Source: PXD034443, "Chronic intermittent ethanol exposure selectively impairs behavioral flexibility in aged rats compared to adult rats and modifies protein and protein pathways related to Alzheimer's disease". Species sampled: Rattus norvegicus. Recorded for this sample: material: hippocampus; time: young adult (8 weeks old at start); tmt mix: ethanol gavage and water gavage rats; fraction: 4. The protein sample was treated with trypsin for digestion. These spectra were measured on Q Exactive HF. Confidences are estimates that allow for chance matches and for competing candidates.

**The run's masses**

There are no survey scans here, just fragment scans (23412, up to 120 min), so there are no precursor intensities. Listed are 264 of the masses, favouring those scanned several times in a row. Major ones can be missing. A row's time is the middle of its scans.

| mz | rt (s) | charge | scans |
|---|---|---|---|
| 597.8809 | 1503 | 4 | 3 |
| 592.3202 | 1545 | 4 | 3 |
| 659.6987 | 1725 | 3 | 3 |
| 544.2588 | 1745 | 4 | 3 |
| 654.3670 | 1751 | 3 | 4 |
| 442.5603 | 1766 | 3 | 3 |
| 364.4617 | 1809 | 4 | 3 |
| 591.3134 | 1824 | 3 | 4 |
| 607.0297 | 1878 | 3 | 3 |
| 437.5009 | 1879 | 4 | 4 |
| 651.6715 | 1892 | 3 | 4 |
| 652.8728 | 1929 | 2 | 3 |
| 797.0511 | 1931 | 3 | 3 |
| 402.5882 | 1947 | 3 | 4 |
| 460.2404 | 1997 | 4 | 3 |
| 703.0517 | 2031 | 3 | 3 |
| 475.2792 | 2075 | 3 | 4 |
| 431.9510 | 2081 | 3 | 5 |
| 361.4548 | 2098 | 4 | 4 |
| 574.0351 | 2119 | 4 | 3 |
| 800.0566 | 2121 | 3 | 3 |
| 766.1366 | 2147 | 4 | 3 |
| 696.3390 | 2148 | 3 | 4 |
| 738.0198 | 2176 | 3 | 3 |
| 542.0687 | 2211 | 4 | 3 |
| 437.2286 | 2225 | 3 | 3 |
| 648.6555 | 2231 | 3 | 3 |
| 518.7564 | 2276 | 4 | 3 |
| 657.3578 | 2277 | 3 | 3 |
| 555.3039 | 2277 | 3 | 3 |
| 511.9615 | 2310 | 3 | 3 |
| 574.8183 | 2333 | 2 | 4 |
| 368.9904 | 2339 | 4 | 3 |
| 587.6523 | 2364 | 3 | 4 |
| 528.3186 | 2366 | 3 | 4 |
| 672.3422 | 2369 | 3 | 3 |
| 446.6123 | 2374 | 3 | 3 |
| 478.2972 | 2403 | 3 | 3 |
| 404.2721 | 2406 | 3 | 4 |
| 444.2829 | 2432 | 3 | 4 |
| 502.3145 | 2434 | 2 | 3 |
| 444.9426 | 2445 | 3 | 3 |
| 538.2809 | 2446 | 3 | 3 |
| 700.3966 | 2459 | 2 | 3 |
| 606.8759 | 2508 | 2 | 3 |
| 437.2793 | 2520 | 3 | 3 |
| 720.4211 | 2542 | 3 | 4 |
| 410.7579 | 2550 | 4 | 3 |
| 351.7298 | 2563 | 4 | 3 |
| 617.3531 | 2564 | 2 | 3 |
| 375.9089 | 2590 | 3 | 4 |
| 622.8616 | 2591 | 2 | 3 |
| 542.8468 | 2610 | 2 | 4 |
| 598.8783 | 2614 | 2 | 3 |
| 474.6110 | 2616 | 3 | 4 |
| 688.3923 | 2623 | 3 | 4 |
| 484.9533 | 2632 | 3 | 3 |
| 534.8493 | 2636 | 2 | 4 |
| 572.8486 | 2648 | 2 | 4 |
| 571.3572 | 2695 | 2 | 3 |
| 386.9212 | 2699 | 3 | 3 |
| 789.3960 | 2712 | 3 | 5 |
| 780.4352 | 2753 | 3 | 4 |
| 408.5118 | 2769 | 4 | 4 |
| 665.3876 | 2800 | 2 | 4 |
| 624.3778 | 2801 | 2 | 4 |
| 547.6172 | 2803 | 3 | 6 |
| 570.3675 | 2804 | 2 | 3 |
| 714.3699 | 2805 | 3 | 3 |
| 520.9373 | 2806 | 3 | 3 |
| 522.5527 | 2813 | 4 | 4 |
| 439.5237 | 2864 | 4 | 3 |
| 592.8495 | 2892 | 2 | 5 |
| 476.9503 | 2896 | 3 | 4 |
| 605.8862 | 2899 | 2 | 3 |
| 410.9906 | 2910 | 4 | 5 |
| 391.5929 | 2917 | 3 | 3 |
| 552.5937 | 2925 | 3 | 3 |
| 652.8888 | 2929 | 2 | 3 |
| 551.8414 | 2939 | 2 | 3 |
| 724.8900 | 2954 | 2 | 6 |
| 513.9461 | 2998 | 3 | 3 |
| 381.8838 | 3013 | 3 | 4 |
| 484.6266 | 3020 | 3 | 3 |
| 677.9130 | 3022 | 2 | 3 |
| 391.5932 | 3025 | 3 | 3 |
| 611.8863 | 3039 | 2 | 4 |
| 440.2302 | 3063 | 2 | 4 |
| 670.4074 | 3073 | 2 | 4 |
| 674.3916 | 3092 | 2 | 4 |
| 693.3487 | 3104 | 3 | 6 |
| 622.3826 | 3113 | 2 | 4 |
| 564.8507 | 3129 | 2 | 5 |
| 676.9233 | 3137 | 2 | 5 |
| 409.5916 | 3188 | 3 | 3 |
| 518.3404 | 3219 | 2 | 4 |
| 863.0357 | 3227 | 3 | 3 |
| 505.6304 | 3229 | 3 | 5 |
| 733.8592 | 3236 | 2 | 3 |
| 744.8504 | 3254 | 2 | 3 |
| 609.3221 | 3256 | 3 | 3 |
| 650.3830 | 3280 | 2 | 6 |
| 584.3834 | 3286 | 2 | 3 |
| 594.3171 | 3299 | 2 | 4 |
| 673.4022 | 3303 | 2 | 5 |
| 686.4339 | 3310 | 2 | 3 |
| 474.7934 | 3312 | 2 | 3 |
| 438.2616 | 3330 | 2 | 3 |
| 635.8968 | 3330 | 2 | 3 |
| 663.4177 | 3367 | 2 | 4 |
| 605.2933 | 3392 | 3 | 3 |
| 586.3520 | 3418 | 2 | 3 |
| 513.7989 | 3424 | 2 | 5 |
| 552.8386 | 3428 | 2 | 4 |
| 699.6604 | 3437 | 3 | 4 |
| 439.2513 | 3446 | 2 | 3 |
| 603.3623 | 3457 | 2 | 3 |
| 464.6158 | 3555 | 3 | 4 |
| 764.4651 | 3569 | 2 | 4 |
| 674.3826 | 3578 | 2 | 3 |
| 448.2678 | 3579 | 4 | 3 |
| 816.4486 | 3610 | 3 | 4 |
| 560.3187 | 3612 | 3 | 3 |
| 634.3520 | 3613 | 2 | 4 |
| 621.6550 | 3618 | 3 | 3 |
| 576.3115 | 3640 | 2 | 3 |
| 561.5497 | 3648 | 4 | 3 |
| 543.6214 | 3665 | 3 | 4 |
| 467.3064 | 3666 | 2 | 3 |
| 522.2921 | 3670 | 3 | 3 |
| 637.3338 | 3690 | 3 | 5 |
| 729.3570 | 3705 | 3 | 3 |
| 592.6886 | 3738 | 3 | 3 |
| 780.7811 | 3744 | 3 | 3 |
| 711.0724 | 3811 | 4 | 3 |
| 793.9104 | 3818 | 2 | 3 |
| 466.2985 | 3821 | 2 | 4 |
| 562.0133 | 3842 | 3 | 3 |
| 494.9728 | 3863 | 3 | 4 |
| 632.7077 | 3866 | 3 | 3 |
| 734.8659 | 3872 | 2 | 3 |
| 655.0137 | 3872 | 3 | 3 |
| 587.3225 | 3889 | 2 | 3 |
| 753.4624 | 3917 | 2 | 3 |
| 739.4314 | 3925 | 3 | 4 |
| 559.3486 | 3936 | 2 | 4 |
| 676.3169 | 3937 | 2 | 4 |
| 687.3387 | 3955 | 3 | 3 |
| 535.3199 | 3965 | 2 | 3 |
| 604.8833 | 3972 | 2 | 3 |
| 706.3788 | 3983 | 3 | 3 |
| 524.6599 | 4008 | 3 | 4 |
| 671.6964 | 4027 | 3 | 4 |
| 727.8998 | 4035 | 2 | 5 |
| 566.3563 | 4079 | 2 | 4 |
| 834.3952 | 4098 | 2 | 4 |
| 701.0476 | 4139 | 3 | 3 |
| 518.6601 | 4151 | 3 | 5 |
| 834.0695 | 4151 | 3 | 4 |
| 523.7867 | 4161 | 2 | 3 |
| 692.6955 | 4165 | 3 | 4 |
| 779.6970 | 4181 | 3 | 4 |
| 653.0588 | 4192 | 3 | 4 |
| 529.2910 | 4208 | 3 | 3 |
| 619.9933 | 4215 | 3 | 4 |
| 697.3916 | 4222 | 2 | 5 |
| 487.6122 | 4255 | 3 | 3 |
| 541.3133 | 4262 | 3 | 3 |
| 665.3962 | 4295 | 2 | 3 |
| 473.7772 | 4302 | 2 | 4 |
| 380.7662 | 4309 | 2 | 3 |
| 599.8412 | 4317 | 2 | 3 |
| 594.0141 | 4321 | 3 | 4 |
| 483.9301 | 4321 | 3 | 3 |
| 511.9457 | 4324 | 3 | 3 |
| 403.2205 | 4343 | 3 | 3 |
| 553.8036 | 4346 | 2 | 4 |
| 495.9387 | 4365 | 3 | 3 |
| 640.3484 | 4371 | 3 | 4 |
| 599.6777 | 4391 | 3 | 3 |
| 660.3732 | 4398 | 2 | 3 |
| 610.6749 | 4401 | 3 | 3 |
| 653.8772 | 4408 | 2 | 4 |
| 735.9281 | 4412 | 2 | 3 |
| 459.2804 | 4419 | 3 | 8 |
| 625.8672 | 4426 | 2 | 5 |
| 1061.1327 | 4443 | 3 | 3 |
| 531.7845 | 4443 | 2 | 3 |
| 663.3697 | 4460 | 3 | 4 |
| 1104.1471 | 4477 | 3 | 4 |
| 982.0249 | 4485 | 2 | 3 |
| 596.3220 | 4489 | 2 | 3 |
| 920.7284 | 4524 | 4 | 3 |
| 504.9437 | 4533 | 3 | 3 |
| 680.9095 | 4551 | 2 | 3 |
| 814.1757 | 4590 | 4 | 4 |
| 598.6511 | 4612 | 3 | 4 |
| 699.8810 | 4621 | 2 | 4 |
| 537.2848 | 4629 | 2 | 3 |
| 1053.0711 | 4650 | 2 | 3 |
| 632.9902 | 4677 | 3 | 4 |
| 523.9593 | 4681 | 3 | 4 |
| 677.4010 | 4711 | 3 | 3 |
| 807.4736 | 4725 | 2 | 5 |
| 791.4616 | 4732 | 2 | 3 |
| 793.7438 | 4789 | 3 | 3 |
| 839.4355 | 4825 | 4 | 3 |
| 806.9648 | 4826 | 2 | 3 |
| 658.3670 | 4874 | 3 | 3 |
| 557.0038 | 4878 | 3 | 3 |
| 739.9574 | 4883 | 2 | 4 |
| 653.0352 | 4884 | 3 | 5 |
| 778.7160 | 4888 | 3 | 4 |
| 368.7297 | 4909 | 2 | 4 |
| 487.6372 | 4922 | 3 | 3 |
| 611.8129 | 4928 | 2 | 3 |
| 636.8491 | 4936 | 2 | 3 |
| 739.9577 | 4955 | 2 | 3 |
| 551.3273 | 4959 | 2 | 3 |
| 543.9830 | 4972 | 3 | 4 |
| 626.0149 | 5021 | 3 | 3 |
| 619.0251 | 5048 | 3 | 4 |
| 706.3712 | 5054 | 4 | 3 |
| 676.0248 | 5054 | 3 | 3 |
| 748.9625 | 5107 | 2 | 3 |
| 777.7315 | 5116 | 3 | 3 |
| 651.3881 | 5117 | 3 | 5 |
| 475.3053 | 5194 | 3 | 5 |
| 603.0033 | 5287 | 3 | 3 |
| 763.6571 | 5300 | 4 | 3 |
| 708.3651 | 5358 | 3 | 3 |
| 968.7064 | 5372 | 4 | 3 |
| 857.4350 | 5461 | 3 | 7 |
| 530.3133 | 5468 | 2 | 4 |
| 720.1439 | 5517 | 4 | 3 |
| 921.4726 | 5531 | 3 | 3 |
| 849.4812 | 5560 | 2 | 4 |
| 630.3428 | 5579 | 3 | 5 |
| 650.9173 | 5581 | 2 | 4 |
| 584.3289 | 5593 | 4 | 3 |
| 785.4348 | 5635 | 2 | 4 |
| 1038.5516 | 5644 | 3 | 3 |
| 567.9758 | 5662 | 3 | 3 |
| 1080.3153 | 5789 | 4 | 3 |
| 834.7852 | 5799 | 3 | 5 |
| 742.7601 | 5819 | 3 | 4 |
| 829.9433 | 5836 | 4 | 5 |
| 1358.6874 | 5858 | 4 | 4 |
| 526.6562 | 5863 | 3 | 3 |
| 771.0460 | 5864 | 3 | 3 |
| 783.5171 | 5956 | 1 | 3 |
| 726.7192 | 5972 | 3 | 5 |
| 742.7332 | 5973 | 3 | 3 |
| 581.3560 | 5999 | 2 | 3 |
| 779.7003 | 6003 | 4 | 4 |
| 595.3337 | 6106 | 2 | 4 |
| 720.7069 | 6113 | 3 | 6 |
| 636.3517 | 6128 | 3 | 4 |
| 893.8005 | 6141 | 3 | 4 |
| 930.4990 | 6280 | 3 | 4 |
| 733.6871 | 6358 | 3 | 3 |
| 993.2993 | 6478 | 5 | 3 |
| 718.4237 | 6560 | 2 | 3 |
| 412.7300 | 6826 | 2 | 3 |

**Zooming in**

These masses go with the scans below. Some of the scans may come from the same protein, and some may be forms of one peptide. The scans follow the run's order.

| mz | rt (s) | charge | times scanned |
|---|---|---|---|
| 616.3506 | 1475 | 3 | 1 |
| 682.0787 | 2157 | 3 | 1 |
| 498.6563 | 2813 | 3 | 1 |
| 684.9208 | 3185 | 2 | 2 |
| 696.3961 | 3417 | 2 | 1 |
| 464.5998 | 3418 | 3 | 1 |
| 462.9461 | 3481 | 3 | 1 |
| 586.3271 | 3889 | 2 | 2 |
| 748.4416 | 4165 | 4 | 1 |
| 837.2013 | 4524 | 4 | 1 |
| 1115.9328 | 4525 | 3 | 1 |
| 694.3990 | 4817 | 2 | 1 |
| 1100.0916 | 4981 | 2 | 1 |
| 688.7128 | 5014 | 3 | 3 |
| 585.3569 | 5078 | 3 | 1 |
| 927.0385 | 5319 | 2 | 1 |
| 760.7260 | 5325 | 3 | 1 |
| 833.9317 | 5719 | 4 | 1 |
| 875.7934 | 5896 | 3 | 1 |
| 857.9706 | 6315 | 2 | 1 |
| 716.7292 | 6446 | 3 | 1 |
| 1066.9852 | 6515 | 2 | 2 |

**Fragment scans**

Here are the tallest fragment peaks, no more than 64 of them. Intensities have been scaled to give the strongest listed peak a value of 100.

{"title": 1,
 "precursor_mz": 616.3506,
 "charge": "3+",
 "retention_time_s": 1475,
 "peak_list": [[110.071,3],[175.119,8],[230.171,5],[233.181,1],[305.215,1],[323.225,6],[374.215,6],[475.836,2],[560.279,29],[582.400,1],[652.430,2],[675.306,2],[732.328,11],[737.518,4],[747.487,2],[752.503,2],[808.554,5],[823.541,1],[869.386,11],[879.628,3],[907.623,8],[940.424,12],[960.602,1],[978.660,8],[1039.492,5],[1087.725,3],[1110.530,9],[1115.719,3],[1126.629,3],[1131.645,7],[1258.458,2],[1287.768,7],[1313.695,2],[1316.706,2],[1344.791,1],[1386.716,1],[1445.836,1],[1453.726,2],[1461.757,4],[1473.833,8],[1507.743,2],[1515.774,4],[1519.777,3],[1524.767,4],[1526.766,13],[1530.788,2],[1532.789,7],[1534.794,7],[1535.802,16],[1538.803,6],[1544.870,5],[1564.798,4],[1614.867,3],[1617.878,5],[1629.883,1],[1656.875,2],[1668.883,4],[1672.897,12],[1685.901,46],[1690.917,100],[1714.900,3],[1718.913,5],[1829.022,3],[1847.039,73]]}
Proposed peptide: [TMTpro]-K[TMTpro]AVAHGDGEAQR (confidence 99%)
Source protein: Fatty acid synthase (Fasn, P12785)
Fragment ions:
110.07  imm(H)
175.12  y1
305.22  tag ion
374.22  y3
560.28  y5
675.31  y6
732.33  y7
737.52  b1
808.55  b2
869.39  y8
879.63  a3
907.62  b3
940.42  y9
978.66  b4
1039.49  y10
1087.73  a5
1110.53  y11
1115.72  b5
1287.77  b7
1344.79  b8
1445.84  a9
1473.83  b9
1544.87  b10
1847.04  parent

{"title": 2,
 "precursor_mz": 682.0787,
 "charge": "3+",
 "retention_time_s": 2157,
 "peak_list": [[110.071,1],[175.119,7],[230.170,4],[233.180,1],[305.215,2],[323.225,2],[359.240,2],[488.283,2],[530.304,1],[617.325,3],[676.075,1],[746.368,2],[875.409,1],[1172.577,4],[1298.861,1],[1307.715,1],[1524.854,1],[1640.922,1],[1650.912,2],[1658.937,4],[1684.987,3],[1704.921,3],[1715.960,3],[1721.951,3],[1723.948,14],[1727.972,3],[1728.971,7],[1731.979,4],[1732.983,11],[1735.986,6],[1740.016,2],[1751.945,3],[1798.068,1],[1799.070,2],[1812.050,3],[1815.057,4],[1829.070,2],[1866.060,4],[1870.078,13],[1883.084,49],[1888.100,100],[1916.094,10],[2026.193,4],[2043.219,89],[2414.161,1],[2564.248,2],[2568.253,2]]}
Proposed peptide: [TMTpro]-K[TMTpro]K[TMTpro]EEEELAR (confidence 90%)
Source protein: STAM-binding protein (Stambp, Q8R424)
Fragment ions:
175.12  y1
305.22  tag ion
359.24  y3
488.28  y4
617.33  y5
676.08  parent-H2O+++
746.37  y6
875.41  y7
1298.86  b3
1307.72  y8
1799.07  b7

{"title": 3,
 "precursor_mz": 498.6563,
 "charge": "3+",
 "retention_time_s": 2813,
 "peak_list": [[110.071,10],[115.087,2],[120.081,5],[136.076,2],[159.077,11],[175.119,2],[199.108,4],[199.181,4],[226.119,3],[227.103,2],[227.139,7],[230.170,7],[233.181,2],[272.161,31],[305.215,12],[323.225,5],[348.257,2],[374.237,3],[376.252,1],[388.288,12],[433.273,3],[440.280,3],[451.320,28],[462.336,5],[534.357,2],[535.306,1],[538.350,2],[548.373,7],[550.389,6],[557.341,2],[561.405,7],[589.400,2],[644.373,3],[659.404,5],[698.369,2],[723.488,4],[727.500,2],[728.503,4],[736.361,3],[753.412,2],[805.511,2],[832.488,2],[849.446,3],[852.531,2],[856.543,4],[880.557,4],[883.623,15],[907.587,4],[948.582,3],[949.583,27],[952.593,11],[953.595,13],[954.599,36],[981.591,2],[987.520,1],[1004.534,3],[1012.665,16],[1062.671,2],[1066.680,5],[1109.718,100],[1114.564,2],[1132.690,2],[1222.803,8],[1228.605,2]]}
Proposed peptide: SAIIPEK[TMTpro]K[TMTpro] (confidence 99%)
Source protein: STAM-binding protein (Stambp, Q8R424)
Fragment ions:
159.08  b2
199.11  internal-PE-CO
227.10  internal-PE
272.16  b3
305.22  tag ion
451.32  y1
659.40  internal-PEK[TMTpro]
883.62  y2
1012.67  y3
1109.72  y4
1222.80  y5

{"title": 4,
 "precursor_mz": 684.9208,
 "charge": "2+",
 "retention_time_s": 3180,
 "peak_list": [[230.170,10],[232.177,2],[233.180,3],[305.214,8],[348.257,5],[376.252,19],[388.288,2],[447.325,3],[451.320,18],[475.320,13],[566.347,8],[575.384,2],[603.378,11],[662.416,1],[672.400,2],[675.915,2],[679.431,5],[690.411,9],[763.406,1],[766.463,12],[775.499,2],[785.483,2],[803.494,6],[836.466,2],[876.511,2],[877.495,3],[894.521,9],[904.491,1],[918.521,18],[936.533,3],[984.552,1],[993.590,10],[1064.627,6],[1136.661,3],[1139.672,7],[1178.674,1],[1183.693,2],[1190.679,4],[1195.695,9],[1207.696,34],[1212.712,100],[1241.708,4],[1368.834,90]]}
Proposed peptide: [TMTpro]-AVQSLDK[TMTpro] (confidence 99%)
Source protein: Actin-related protein 2/3 complex subunit 5 (Arpc5, Q4KLF8)
Fragment ions:
305.21  tag ion
348.26  a1
376.25  b1
447.33  a2
451.32  y1
475.32  b2
566.35  y2
575.38  a3
603.38  b3
662.42  a4
672.40  b4-H2O
675.92  parent-H2O++
679.43  y3
690.41  b4
766.46  y4
775.50  a5
785.48  b5-H2O
803.49  b5
876.51  y5-H2O
877.50  y5-NH3
894.52  y5
918.52  b6
993.59  y6
1368.83  parent

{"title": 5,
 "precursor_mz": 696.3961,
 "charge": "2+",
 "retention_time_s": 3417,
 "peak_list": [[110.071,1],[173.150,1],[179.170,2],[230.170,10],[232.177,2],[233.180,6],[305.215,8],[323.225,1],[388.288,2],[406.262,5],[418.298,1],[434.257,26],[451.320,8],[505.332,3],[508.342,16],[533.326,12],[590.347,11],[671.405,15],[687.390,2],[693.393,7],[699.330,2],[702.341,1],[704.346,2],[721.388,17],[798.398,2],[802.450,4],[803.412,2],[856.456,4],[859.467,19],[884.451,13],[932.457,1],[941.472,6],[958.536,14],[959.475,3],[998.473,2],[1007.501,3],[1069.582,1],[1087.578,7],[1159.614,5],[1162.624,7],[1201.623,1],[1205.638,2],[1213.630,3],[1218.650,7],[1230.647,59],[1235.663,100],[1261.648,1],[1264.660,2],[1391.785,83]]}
Proposed peptide: [TMTpro]-EVGMYGK[TMTpro] (confidence 99%)
Source protein: DNA damage-binding protein 1 (Ddb1, Q9ESW0)
Fragment ions:
305.22  tag ion
406.26  a1
434.26  b1
451.32  y1
505.33  a2
508.34  y2
533.33  b2
590.35  b3
671.41  y3
687.39  parent-H2O++
693.39  a4
721.39  b4
802.45  y4
856.46  a5
859.47  y5
884.45  b5
941.47  b6
958.54  y6
1391.79  parent

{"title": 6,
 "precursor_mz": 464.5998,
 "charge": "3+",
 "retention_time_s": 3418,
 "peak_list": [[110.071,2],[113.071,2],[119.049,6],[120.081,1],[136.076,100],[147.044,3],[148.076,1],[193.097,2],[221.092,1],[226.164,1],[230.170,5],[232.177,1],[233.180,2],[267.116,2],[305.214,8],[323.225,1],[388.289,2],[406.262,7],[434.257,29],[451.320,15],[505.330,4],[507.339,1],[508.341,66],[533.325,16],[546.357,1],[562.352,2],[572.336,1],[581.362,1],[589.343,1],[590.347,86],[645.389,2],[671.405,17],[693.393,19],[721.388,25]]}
Same neutral mass as scan 5, in a different charge state and at about the same time. The peaks in common include scan 5's b1, b2, b3, b4, y1, y2 and y3.
Proposed peptide: [TMTpro]-EVGMYGK[TMTpro] (confidence 99%)
Source protein: DNA damage-binding protein 1 (Ddb1, Q9ESW0)
Fragment ions:
136.08  imm(Y)
193.10  internal-YG-CO
221.09  internal-YG
226.16  y1++
305.21  tag ion
406.26  a1
434.26  b1
451.32  y1
505.33  a2
508.34  y2
533.33  b2
562.35  a3
572.34  b3-H2O
590.35  b3
671.41  y3
693.39  a4
721.39  b4

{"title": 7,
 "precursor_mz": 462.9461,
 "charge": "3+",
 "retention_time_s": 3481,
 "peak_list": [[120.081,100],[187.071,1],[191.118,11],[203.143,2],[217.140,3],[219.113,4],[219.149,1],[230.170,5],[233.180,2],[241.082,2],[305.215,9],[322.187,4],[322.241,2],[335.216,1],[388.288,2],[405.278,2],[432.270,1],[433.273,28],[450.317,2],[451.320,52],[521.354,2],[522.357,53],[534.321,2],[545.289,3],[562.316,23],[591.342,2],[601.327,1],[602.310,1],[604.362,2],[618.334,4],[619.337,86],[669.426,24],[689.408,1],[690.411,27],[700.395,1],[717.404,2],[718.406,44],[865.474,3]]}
Proposed peptide: [TMTpro]-QEGVFAK[TMTpro] (confidence 99%)
Source protein: Fatty acid synthase (Fasn, P12785)
Fragment ions:
120.08  imm(F)
187.07  internal-EG
191.12  internal-FA-CO
219.11  internal-FA
305.22  tag ion
335.22  y3++
405.28  a1
433.27  b1
451.32  y1
522.36  y2
534.32  a2
545.29  b2-NH3
562.32  b2
591.34  a3
601.33  b3-H2O
602.31  b3-NH3
619.34  b3
669.43  y3
690.41  a4
700.40  b4-H2O
718.41  b4
865.47  b5

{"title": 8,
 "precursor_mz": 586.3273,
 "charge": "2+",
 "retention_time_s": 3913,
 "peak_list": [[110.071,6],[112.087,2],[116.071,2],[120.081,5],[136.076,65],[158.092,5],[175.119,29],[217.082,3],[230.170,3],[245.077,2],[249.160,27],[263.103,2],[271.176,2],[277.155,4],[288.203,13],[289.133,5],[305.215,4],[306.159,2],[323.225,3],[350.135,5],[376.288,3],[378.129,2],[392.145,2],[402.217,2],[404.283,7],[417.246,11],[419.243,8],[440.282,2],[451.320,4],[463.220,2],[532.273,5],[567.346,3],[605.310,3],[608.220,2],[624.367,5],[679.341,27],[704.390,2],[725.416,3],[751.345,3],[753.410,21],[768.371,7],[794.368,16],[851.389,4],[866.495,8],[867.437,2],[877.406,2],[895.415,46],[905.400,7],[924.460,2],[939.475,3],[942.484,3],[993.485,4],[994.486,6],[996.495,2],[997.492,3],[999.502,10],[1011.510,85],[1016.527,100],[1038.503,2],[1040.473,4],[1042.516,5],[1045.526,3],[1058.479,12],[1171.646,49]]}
Proposed peptide: [TMTpro]-VYGELMR (confidence 99%)
Source protein: Formin-binding protein 1-like (Fnbp1l, Q2HWF0)
Fragment ions:
112.09  imm(R-NH3)
136.08  imm(Y)
158.09  y1-NH3
175.12  y1
289.13  y2-NH3
305.22  tag ion
306.16  y2
350.14  internal-YGE
376.29  a1
402.22  y3-NH3
404.28  b1
419.24  y3
463.22  internal-YGEL
567.35  b2
605.31  y5
624.37  b3
725.42  a4
751.35  y6-NH3
753.41  b4
768.37  y6
866.50  b5
1171.65  parent

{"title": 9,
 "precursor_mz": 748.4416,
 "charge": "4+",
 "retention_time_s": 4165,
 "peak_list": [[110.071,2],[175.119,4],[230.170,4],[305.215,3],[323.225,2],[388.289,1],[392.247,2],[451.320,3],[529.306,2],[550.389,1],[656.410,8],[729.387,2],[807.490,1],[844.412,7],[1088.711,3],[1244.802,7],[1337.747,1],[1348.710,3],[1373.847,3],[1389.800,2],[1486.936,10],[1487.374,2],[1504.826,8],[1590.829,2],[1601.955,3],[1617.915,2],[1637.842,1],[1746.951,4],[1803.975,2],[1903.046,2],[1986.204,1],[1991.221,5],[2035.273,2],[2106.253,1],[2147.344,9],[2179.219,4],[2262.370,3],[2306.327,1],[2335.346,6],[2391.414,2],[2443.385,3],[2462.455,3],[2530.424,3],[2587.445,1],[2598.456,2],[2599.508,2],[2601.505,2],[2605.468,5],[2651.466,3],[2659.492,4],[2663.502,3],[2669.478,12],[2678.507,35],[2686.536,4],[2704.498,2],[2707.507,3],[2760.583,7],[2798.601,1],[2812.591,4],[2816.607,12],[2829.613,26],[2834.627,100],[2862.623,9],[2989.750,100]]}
Proposed peptide: [TMTpro]-SHAEDLK[TMTpro]DLEGVK[TMTpro]PAVLTR (confidence 99%)
Source protein: Band 3 anion transport protein (Slc4a1, P23562)
Fragment ions:
110.07  imm(H)
175.12  y1
305.22  tag ion
392.25  b1
529.31  b2
656.41  y6
729.39  b4
844.41  b5
1088.71  y7
1244.80  y9
1373.85  y10
1389.80  b7
1486.94  y11
1504.83  b8
1601.96  y12
1617.92  b9
1746.95  b10
1803.98  b11
1903.05  b12
2147.34  y14
2262.37  y15
2335.35  b13
2391.41  y16
2462.46  y17
2599.51  y18

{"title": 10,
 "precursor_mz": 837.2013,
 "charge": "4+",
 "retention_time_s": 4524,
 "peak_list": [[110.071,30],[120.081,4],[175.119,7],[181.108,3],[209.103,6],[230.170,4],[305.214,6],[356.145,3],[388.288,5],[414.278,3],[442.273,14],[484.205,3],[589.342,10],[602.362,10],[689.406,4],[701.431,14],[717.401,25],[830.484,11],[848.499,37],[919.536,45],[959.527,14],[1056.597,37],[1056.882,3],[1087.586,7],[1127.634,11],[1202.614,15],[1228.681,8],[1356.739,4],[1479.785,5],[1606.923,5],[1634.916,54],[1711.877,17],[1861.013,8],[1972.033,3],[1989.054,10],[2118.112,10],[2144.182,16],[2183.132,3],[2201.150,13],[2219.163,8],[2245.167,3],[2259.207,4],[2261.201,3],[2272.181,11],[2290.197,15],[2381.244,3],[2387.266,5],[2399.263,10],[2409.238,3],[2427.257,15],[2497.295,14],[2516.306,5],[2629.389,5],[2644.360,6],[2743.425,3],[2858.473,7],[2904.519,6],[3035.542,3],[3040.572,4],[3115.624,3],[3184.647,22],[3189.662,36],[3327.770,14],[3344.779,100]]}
Proposed peptide: [TMTpro]-HFQLEQDK[TMTpro]PEEQTAHAFVNVLTR (confidence 99%)
Source protein: Fatty acid synthase (Fasn, P12785)
Fragment ions:
110.07  imm(H)
120.08  imm(F)
175.12  y1
181.11  internal-AH-CO
209.10  internal-AH
305.21  tag ion
356.15  internal-PEE
414.28  a1
442.27  b1
484.21  internal-PEEQ
589.34  b2
602.36  y5
689.41  a3
701.43  y6
717.40  b3
830.48  b4
848.50  y7
919.54  y8
959.53  b5
1056.60  y9
1087.59  b6
1127.63  y10
1202.61  b7
1228.68  y11
1356.74  y12
1606.92  a8
1634.92  b8
1711.88  y15
1861.01  b10
1972.03  b11-H2O
2118.11  b12
2144.18  y16
2201.15  b13-H2O
2219.16  b13
2259.21  y17
2272.18  b14-H2O
2290.20  b14
2387.27  y18
2399.26  a15
2409.24  b15-H2O
2427.26  b15
2516.31  y19
2629.39  y20
2858.47  b19
2904.52  y22

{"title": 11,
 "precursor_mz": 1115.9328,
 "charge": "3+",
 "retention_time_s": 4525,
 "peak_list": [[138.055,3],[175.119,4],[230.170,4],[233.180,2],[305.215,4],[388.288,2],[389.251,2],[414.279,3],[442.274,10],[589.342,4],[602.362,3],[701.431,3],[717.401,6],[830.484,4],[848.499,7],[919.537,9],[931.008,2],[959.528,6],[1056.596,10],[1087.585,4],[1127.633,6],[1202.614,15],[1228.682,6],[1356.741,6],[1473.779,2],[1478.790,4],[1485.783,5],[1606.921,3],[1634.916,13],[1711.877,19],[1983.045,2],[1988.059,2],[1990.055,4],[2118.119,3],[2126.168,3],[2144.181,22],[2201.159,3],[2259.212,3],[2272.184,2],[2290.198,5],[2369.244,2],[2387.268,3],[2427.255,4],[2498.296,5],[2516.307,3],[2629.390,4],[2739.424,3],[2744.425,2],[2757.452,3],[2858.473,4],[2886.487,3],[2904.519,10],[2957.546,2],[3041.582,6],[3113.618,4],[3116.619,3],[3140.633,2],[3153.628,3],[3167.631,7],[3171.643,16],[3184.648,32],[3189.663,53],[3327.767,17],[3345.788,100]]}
The same neutral mass as scan 10, at another charge and at about the same time. Recurring here: scan 10's y12, y15, y16, y17, y18, y19, y20 and y22.
Proposed peptide: [TMTpro]-HFQLEQDK[TMTpro]PEEQTAHAFVNVLTR (confidence 99%)
Source protein: Fatty acid synthase (Fasn, P12785)
Fragment ions:
175.12  y1
305.22  tag ion
389.25  y3
414.28  a1
442.27  b1
589.34  b2
602.36  y5
701.43  y6
717.40  b3
830.48  b4
848.50  y7
919.54  y8
931.01  b10++
959.53  b5
1056.60  y9
1087.59  b6
1127.63  y10
1202.61  b7
1228.68  y11
1356.74  y12
1485.78  y13
1606.92  a8
1634.92  b8
1711.88  y15
1990.06  b11
2118.12  b12
2126.17  y16-H2O
2144.18  y16
2201.16  b13-H2O
2259.21  y17
2272.18  b14-H2O
2290.20  b14
2369.24  y18-H2O
2387.27  y18
2427.26  b15
2498.30  b16
2516.31  y19
2629.39  y20
2739.42  y21-H2O
2744.43  b18
2757.45  y21
2858.47  b19
2886.49  y22-H2O
2904.52  y22
2957.55  b20
3345.79  parent

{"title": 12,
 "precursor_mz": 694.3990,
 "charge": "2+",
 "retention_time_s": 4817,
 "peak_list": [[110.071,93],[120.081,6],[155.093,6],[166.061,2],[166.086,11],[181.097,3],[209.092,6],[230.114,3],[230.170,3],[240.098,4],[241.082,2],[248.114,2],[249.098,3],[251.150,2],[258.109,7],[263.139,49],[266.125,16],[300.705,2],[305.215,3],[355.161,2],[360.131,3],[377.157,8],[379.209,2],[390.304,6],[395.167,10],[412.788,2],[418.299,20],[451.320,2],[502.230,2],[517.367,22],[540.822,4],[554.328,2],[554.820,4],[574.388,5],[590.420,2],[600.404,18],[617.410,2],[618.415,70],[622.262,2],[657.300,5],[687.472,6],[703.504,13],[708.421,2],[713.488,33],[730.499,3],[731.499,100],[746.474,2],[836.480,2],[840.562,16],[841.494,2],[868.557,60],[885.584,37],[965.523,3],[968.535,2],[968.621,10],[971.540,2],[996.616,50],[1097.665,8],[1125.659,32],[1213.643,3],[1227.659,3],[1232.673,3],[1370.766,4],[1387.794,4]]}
Proposed peptide: [TMTpro]-IVTIHQEPF (confidence 99%)
Source protein: Glutamate receptor ionotropic, NMDA 1 (Grin1, P35439)
Fragment ions:
110.07  imm(H)
120.08  imm(F)
166.09  y1
230.11  internal-QE-CO
240.10  internal-QE-H2O
251.15  internal-IH
258.11  internal-QE
263.14  y2
266.13  internal-HQ
305.22  tag ion
355.16  internal-QEP
377.16  internal-HQE-H2O
379.21  internal-IHQ
390.30  a1
395.17  internal-HQE
418.30  b1
502.23  y4-H2O
517.37  b2
554.33  b7-H2O++
554.82  b7-NH3++
590.42  a3
600.40  b3-H2O
618.42  b3
657.30  y5
703.50  a4
713.49  b4-H2O
731.50  b4
840.56  a5
868.56  b5
968.62  a6
996.62  b6
1097.67  a7
1125.66  b7
1387.79  parent

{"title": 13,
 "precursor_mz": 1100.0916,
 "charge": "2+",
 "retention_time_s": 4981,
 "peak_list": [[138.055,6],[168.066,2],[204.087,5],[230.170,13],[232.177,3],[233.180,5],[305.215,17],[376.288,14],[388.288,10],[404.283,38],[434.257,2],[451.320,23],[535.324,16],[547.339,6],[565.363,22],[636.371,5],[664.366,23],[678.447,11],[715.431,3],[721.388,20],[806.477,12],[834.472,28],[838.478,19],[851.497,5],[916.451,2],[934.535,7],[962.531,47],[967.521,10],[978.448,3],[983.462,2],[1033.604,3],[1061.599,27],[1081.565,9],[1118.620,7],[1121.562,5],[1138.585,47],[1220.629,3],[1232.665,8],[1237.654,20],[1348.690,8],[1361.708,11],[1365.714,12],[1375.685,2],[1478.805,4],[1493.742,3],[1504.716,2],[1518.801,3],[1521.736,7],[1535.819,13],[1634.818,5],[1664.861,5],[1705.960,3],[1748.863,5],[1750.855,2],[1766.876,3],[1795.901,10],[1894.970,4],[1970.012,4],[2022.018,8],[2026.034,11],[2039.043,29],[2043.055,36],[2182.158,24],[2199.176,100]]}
Proposed peptide: [TMTpro]-VMEGLQVGNEC[Carbamidomethyl]LNK[TMTpro] (confidence 99%)
Source protein: Charged multivesicular body protein 6 (Chmp6, A0A8I6AQ75)
Fragment ions:
305.22  tag ion
376.29  a1
404.28  b1
451.32  y1
535.32  b2
565.36  y2
636.37  a3
664.37  b3
678.45  y3
721.39  b4
806.48  a5
834.47  b5
838.48  y4
934.54  a6
962.53  b6
967.52  y5
1033.60  a7
1061.60  b7
1081.57  y6
1118.62  b8
1121.56  y7-NH3
1138.59  y7
1220.63  y8-NH3
1232.67  b9
1237.65  y8
1348.69  y9-NH3
1361.71  b10
1365.71  y9
1478.81  y10
1493.74  a11
1504.72  b11-NH3
1518.80  y11-NH3
1521.74  b11
1535.82  y11
1634.82  b12
1664.86  y12
1748.86  b13
1795.90  y13
2199.18  parent

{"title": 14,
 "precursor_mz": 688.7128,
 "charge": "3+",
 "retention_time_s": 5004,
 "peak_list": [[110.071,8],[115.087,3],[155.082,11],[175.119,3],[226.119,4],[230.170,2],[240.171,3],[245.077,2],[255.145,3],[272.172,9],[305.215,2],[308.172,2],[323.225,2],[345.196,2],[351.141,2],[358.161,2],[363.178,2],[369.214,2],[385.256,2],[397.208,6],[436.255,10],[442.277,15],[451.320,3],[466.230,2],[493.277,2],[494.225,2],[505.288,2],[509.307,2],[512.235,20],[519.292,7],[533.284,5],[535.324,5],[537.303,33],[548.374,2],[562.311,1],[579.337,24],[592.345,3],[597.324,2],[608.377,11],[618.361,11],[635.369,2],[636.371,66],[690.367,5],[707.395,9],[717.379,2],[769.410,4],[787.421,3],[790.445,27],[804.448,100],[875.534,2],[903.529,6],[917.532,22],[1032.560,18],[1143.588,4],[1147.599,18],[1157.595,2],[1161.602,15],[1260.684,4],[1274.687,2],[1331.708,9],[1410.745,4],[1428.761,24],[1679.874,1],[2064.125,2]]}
Proposed peptide: [TMTpro]-MTVPGLEDLPQHGLPR (confidence 99%)
Source protein: Fatty acid synthase (Fasn, P12785)
Fragment ions:
110.07  imm(H)
155.08  internal-PG
175.12  y1
226.12  internal-PQ
245.08  internal-ED
255.15  y2-NH3
272.17  y2
305.22  tag ion
308.17  internal-HGL
358.16  internal-LED
363.18  internal-PQH
385.26  y3
397.21  internal-PGLE
436.26  b1
442.28  y4
509.31  a2
512.24  internal-PGLED
519.29  b2-H2O
533.28  internal-PQHGL
537.30  b2
562.31  y5-NH3
579.34  y5
608.38  a3
618.36  b3-H2O
636.37  b3
690.37  y6-NH3
707.40  y6
787.42  y7-NH3
790.45  b5
804.45  y7
875.53  a6
903.53  b6
917.53  y8
1032.56  parent++
1143.59  y10-H2O
1147.60  b8
1161.60  y10
1260.68  b9
1274.69  y11
1331.71  y12
1410.75  y13-H2O
1428.76  y13
1679.87  b13
2064.13  parent

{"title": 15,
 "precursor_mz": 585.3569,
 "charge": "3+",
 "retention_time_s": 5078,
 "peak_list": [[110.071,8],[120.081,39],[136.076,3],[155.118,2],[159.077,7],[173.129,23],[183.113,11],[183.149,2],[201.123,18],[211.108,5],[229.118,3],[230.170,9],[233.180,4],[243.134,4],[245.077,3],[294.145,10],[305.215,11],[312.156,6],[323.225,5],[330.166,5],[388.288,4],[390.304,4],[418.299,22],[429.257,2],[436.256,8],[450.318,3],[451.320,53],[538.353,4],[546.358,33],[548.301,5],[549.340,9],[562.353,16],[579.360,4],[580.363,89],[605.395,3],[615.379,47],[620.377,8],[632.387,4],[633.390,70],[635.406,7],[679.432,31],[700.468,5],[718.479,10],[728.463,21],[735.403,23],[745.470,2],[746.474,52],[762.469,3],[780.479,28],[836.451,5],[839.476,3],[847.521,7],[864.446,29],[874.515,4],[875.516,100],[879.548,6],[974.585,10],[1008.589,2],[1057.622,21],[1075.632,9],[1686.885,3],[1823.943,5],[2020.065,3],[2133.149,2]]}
Proposed peptide: [TMTpro]-IQSLEVTVEK[TMTpro] (confidence 99%)
Source protein: TBC1 domain family member 1 (Tbc1d1, A0A8I5ZMX5)
Fragment ions:
173.13  internal-SL-CO
183.11  internal-SL-H2O
201.12  internal-SL
211.11  internal-EV-H2O
229.12  internal-EV
243.13  internal-LE
305.22  tag ion
312.16  internal-SLE-H2O
330.17  internal-SLE
390.30  a1
418.30  b1
451.32  y1
546.36  b2
562.35  y2-H2O
580.36  y2
605.40  a3
615.38  b3-H2O
633.39  b3
679.43  y3
718.48  a4
728.46  b4-H2O
746.47  b4
762.47  y4-H2O
780.48  y4
847.52  a5
875.52  b5
879.55  y5
974.59  b6
1008.59  y6
1057.62  b7-H2O
1075.63  b7

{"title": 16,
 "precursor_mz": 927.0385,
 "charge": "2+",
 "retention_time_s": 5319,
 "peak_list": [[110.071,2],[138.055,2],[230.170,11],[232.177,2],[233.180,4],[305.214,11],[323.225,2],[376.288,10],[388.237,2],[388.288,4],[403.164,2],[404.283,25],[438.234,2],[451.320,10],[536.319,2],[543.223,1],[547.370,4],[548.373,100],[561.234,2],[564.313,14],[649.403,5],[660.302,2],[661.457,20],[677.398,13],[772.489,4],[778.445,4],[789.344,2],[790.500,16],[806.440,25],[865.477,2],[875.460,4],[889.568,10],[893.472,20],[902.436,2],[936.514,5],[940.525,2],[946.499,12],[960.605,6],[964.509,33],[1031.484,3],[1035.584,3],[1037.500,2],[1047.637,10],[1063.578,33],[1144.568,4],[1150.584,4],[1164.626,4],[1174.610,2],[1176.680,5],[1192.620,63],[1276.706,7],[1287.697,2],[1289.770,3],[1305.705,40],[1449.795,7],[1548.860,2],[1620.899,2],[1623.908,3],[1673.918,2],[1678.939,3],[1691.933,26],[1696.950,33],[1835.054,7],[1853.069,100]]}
Proposed peptide: [TMTpro]-VC[Carbamidomethyl]LESAVELPK[TMTpro] (confidence 99%)
Source protein: Lys-63-specific deubiquitinase BRCC36 (Brcc3, B2RYM5)
Fragment ions:
305.21  tag ion
376.29  a1
403.16  internal-C[Carbamidomethyl]LE
404.28  b1
451.32  y1
536.32  a2
548.37  y2
564.31  b2
649.40  a3
661.46  y3
677.40  b3
772.49  y4-H2O
778.45  a4
790.50  y4
806.44  b4
865.48  a5
875.46  b5-H2O
889.57  y5
893.47  b5
936.51  a6
946.50  b6-H2O
960.61  y6
964.51  b6
1035.58  a7
1047.64  y7
1063.58  b7
1164.63  a8
1174.61  b8-H2O
1176.68  y8
1192.62  b8
1287.70  b9-H2O
1289.77  y9
1305.71  b9
1449.80  y10
1853.07  parent

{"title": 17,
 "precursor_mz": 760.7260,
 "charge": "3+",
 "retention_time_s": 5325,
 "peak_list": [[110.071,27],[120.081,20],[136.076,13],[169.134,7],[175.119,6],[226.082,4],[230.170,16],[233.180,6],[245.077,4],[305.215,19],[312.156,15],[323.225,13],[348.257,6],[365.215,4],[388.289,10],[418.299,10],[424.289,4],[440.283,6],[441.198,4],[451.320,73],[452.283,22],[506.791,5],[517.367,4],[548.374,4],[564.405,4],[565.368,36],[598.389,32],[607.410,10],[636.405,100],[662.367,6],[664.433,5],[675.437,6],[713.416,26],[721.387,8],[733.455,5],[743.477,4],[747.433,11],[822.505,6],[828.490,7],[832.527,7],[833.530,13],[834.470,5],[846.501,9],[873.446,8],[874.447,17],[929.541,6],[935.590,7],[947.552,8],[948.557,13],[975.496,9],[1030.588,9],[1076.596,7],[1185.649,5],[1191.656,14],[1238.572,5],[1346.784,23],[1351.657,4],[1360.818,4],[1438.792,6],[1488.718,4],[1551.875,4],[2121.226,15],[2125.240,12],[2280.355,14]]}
Proposed peptide: [TMTpro]-FLAPVDENNTC[Carbamidomethyl]DFK[TMTpro] via the M+2 peak (confidence 45%); else [TMTpro]-FLAPVDENN[Deamidated]TC[Carbamidomethyl]DFK[TMTpro] via the M+1 peak (confidence 30%); else [TMTpro]-FLAPVDEN[Deamidated]NTC[Carbamidomethyl]DFK[TMTpro] via the M+1 peak (confidence 25%)
Source protein: TBC1 domain family member 1 (Tbc1d1, A0A8I5ZMX5)
Fragment ions (first sequence):
120.08  imm(F)
245.08  internal-DE
305.22  tag ion
312.16  internal-PVD
424.29  a1
441.20  internal-PVDE
451.32  y1
452.28  b1
565.37  b2
598.39  y2
636.41  b3
713.42  y3
733.46  b4
832.53  b5
833.53  b5 isotope
873.45  y4
874.45  y4 isotope
929.54  b6-H2O
947.55  b6
948.56  b6 isotope
1076.60  b7

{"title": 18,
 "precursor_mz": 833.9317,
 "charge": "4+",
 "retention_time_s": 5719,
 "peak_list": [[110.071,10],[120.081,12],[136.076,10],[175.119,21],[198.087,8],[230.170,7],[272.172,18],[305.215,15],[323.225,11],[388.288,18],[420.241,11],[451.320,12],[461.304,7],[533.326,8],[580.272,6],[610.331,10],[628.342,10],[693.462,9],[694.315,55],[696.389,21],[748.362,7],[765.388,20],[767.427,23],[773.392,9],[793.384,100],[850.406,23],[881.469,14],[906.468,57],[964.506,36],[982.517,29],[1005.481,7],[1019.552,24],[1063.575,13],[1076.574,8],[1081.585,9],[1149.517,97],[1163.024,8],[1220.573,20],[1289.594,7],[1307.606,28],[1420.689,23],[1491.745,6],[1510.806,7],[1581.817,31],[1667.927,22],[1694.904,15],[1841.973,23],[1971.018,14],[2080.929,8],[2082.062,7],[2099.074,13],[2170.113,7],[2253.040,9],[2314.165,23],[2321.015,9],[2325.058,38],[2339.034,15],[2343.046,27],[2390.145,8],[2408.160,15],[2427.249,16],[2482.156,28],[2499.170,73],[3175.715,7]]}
Proposed peptide: [TMTpro]-DC[Carbamidomethyl]NVILGSAQEFLK[TMTpro]PSDSFSAGEPR (confidence 99%)
Source protein: N(alpha)-acetyltransferase 38, NatC auxiliary subunit (Naa38, A0ABK0LJ99)
Fragment ions:
120.08  imm(F)
175.12  y1
272.17  y2
305.22  tag ion
420.24  b1
580.27  b2
693.46  internal-FLK[TMTpro]
694.32  b3
765.39  a4
793.38  b4
850.41  y8
906.47  b5
1019.55  b6
1076.57  b7
1149.52  y11
1491.75  b11
1581.82  y12
1694.90  y13
1841.97  y14
1971.02  y15
2082.06  y16-NH3
2099.07  y16
2170.11  y17
2314.17  y19
2427.25  y20

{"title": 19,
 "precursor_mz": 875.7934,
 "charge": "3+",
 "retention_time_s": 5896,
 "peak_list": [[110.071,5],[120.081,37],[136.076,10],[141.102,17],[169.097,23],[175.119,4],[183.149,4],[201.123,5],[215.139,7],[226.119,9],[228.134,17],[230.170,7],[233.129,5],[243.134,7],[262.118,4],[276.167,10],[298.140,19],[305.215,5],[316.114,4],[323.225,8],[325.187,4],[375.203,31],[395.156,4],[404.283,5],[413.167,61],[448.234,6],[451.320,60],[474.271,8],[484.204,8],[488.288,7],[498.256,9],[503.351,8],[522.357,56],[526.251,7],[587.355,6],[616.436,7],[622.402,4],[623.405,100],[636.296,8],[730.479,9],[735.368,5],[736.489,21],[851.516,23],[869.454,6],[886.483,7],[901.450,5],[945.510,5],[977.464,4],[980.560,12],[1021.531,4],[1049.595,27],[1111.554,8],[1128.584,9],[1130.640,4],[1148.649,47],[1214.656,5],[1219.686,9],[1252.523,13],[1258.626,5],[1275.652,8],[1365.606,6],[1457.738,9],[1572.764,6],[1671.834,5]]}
Proposed peptide: INFLVNNAGGQFMAPAEDITAK[TMTpro] (confidence 99%)
Source protein: Peroxisomal trans-2-enoyl-CoA reductase (Pecr, Q9WVK3)
Fragment ions:
120.08  imm(F)
141.10  internal-AP-CO
169.10  internal-AP
215.14  internal-IT
228.13  b2
262.12  internal-NF
298.14  internal-PAE
305.22  tag ion
316.11  internal-AED
375.20  b3
413.17  internal-PAED
451.32  y1
474.27  internal-NFLV
488.29  b4
522.36  y2
526.25  internal-PAEDI
587.36  b5
623.41  y3
736.49  y4
851.52  y5
869.45  b8-NH3
886.48  b8
980.56  y6
1111.55  b11-NH3
1128.58  b11
1130.64  y8-H2O
1148.65  y8
1219.69  y9
1258.63  b12-NH3
1275.65  b12

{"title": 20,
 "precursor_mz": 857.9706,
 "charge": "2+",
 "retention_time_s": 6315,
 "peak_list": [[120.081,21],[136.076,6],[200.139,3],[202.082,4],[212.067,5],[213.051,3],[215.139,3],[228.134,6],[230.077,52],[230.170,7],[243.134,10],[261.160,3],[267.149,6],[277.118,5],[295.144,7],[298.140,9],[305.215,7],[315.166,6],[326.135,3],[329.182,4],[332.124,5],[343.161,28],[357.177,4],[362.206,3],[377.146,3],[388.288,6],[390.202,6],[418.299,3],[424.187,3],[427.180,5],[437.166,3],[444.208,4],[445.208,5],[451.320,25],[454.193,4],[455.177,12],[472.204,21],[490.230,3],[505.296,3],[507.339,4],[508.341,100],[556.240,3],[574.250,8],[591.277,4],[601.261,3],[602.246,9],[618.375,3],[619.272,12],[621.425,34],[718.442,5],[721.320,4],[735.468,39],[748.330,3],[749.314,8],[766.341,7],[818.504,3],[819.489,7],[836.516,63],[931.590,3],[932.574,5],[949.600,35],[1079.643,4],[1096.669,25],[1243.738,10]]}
Proposed peptide: DNLEFFLTNLGK[TMTpro] (confidence 99%)
Source protein: Fatty acid synthase (Fasn, P12785)
Fragment ions:
120.08  imm(F)
200.14  internal-NL-CO
202.08  a2
212.07  b2-H2O
213.05  b2-NH3
215.14  internal-LT
228.13  internal-NL
230.08  b2
243.13  internal-LE
261.16  internal-FL
267.15  internal-FF-CO
277.12  internal-EF
295.14  internal-FF
305.22  tag ion
315.17  a3
326.14  b3-NH3
329.18  internal-LTN
343.16  b3
357.18  internal-NLE
362.21  internal-FLT
390.20  internal-LEF
424.19  internal-EFF
444.21  a4
451.32  y1
454.19  b4-H2O
455.18  b4-NH3
472.20  b4
508.34  y2
591.28  a5
601.26  b5-H2O
602.25  b5-NH3
619.27  b5
621.43  y3
718.44  y4-NH3
735.47  y4
748.33  b6-H2O
749.31  b6-NH3
766.34  b6
818.50  y5-H2O
819.49  y5-NH3
836.52  y5
931.59  y6-H2O
932.57  y6-NH3
949.60  y6
1079.64  y7-NH3
1096.67  y7
1243.74  y8

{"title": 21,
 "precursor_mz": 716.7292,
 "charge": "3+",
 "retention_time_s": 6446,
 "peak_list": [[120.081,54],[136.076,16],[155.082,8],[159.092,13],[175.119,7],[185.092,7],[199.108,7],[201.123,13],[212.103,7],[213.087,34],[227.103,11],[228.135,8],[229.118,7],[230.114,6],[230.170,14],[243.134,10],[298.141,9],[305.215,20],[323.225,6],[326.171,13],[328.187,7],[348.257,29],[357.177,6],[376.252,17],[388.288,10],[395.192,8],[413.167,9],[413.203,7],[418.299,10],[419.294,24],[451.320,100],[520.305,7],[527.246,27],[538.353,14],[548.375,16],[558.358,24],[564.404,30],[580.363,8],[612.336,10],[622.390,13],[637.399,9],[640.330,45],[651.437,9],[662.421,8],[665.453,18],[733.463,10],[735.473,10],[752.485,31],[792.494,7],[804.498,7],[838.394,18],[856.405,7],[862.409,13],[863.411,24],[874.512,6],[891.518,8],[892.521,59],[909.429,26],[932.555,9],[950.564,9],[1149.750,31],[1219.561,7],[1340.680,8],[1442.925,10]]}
Proposed peptide: [TMTpro]-AC[Trioxidation]IDTALENLSTLK[TMTpro] (confidence 90%)
Source protein: Fatty acid synthase (Fasn, P12785)
Fragment ions:
305.22  tag ion
348.26  a1
357.18  internal-LEN
376.25  b1
451.32  y1
527.25  b2
564.40  y2
612.34  a3
640.33  b3
665.45  y3
752.49  y4
838.39  b5-H2O
856.41  b5
909.43  b6-H2O

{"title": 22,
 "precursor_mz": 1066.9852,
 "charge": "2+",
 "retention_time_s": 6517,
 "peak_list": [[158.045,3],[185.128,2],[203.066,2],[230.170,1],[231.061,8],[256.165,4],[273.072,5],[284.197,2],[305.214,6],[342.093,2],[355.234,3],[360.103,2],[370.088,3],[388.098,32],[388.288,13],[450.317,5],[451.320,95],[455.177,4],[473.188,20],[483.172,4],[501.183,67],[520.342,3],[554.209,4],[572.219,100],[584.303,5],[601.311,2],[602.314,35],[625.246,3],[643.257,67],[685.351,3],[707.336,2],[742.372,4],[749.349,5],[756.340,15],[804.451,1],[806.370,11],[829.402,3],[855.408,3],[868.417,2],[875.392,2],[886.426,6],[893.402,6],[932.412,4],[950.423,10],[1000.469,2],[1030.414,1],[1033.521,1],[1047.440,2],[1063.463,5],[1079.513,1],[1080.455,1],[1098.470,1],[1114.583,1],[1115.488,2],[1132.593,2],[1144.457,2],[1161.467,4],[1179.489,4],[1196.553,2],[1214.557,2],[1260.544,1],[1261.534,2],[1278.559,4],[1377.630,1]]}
Proposed peptide: not identified

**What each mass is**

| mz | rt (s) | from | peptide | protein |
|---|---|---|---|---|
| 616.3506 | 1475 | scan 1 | [TMTpro]-K[TMTpro]AVAHGDGEAQR | Fasn |
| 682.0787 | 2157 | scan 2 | [TMTpro]-K[TMTpro]K[TMTpro]EEEELAR | Stambp |
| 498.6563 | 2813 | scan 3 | SAIIPEK[TMTpro]K[TMTpro] | Stambp |
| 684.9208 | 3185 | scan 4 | [TMTpro]-AVQSLDK[TMTpro] | Arpc5 |
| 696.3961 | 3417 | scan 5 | [TMTpro]-EVGMYGK[TMTpro] | Ddb1 |
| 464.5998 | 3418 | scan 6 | [TMTpro]-EVGMYGK[TMTpro] | Ddb1 |
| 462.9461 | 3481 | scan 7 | [TMTpro]-QEGVFAK[TMTpro] | Fasn |
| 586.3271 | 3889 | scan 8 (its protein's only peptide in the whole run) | [TMTpro]-VYGELMR | Fnbp1l (rests on one peptide) |
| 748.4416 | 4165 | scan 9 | [TMTpro]-SHAEDLK[TMTpro]DLEGVK[TMTpro]PAVLTR | Slc4a1 |
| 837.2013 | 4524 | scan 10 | [TMTpro]-HFQLEQDK[TMTpro]PEEQTAHAFVNVLTR | Fasn |
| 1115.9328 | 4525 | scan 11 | [TMTpro]-HFQLEQDK[TMTpro]PEEQTAHAFVNVLTR | Fasn |
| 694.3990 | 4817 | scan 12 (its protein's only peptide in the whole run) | [TMTpro]-IVTIHQEPF | Grin1 (rests on one peptide) |
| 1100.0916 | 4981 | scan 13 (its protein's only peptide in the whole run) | [TMTpro]-VMEGLQVGNEC[Carbamidomethyl]LNK[TMTpro] | Chmp6 (rests on one peptide) |
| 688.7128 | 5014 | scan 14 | [TMTpro]-MTVPGLEDLPQHGLPR | Fasn |
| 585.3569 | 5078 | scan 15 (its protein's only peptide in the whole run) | [TMTpro]-IQSLEVTVEK[TMTpro] | Tbc1d1 (rests on one peptide) |
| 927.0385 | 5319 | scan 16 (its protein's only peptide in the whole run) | [TMTpro]-VC[Carbamidomethyl]LESAVELPK[TMTpro] | Brcc3 (rests on one peptide) |
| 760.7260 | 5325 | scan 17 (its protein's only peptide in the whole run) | [TMTpro]-FLAPVDENNTC[Carbamidomethyl]DFK[TMTpro] via the M+2 peak (uncertain) | Tbc1d1 (rests on one peptide) |
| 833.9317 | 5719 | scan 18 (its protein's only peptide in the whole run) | [TMTpro]-DC[Carbamidomethyl]NVILGSAQEFLK[TMTpro]PSDSFSAGEPR | Naa38 (rests on one peptide) |
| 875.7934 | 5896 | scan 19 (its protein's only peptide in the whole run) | INFLVNNAGGQFMAPAEDITAK[TMTpro] | Pecr (rests on one peptide) |
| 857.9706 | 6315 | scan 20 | DNLEFFLTNLGK[TMTpro] | Fasn |
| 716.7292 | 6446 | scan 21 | [TMTpro]-AC[Trioxidation]IDTALENLSTLK[TMTpro] | Fasn |
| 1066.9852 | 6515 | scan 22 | unassigned | - |

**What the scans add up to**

- Scans 1, 7, 10, 11, 14, 20 and 21: 6 peptides of Fatty acid synthase (Fasn, P12785). These scans cover residues 667-673, 791-802, 1160-1175, 1221-1234, 1509-1531 and 2109-2120 of its 2505 residues.
- Scans 2 and 3: 2 peptides of STAM-binding protein (Stambp, Q8R424). These scans cover residues 82-89 and 126-134 of its 424 residues.
- Scans 15 and 17: 2 peptides of TBC1 domain family member 1 (Tbc1d1, A0A8I5ZMX5). These scans cover residues 709-722 and 1197-1206 of its 1257 residues.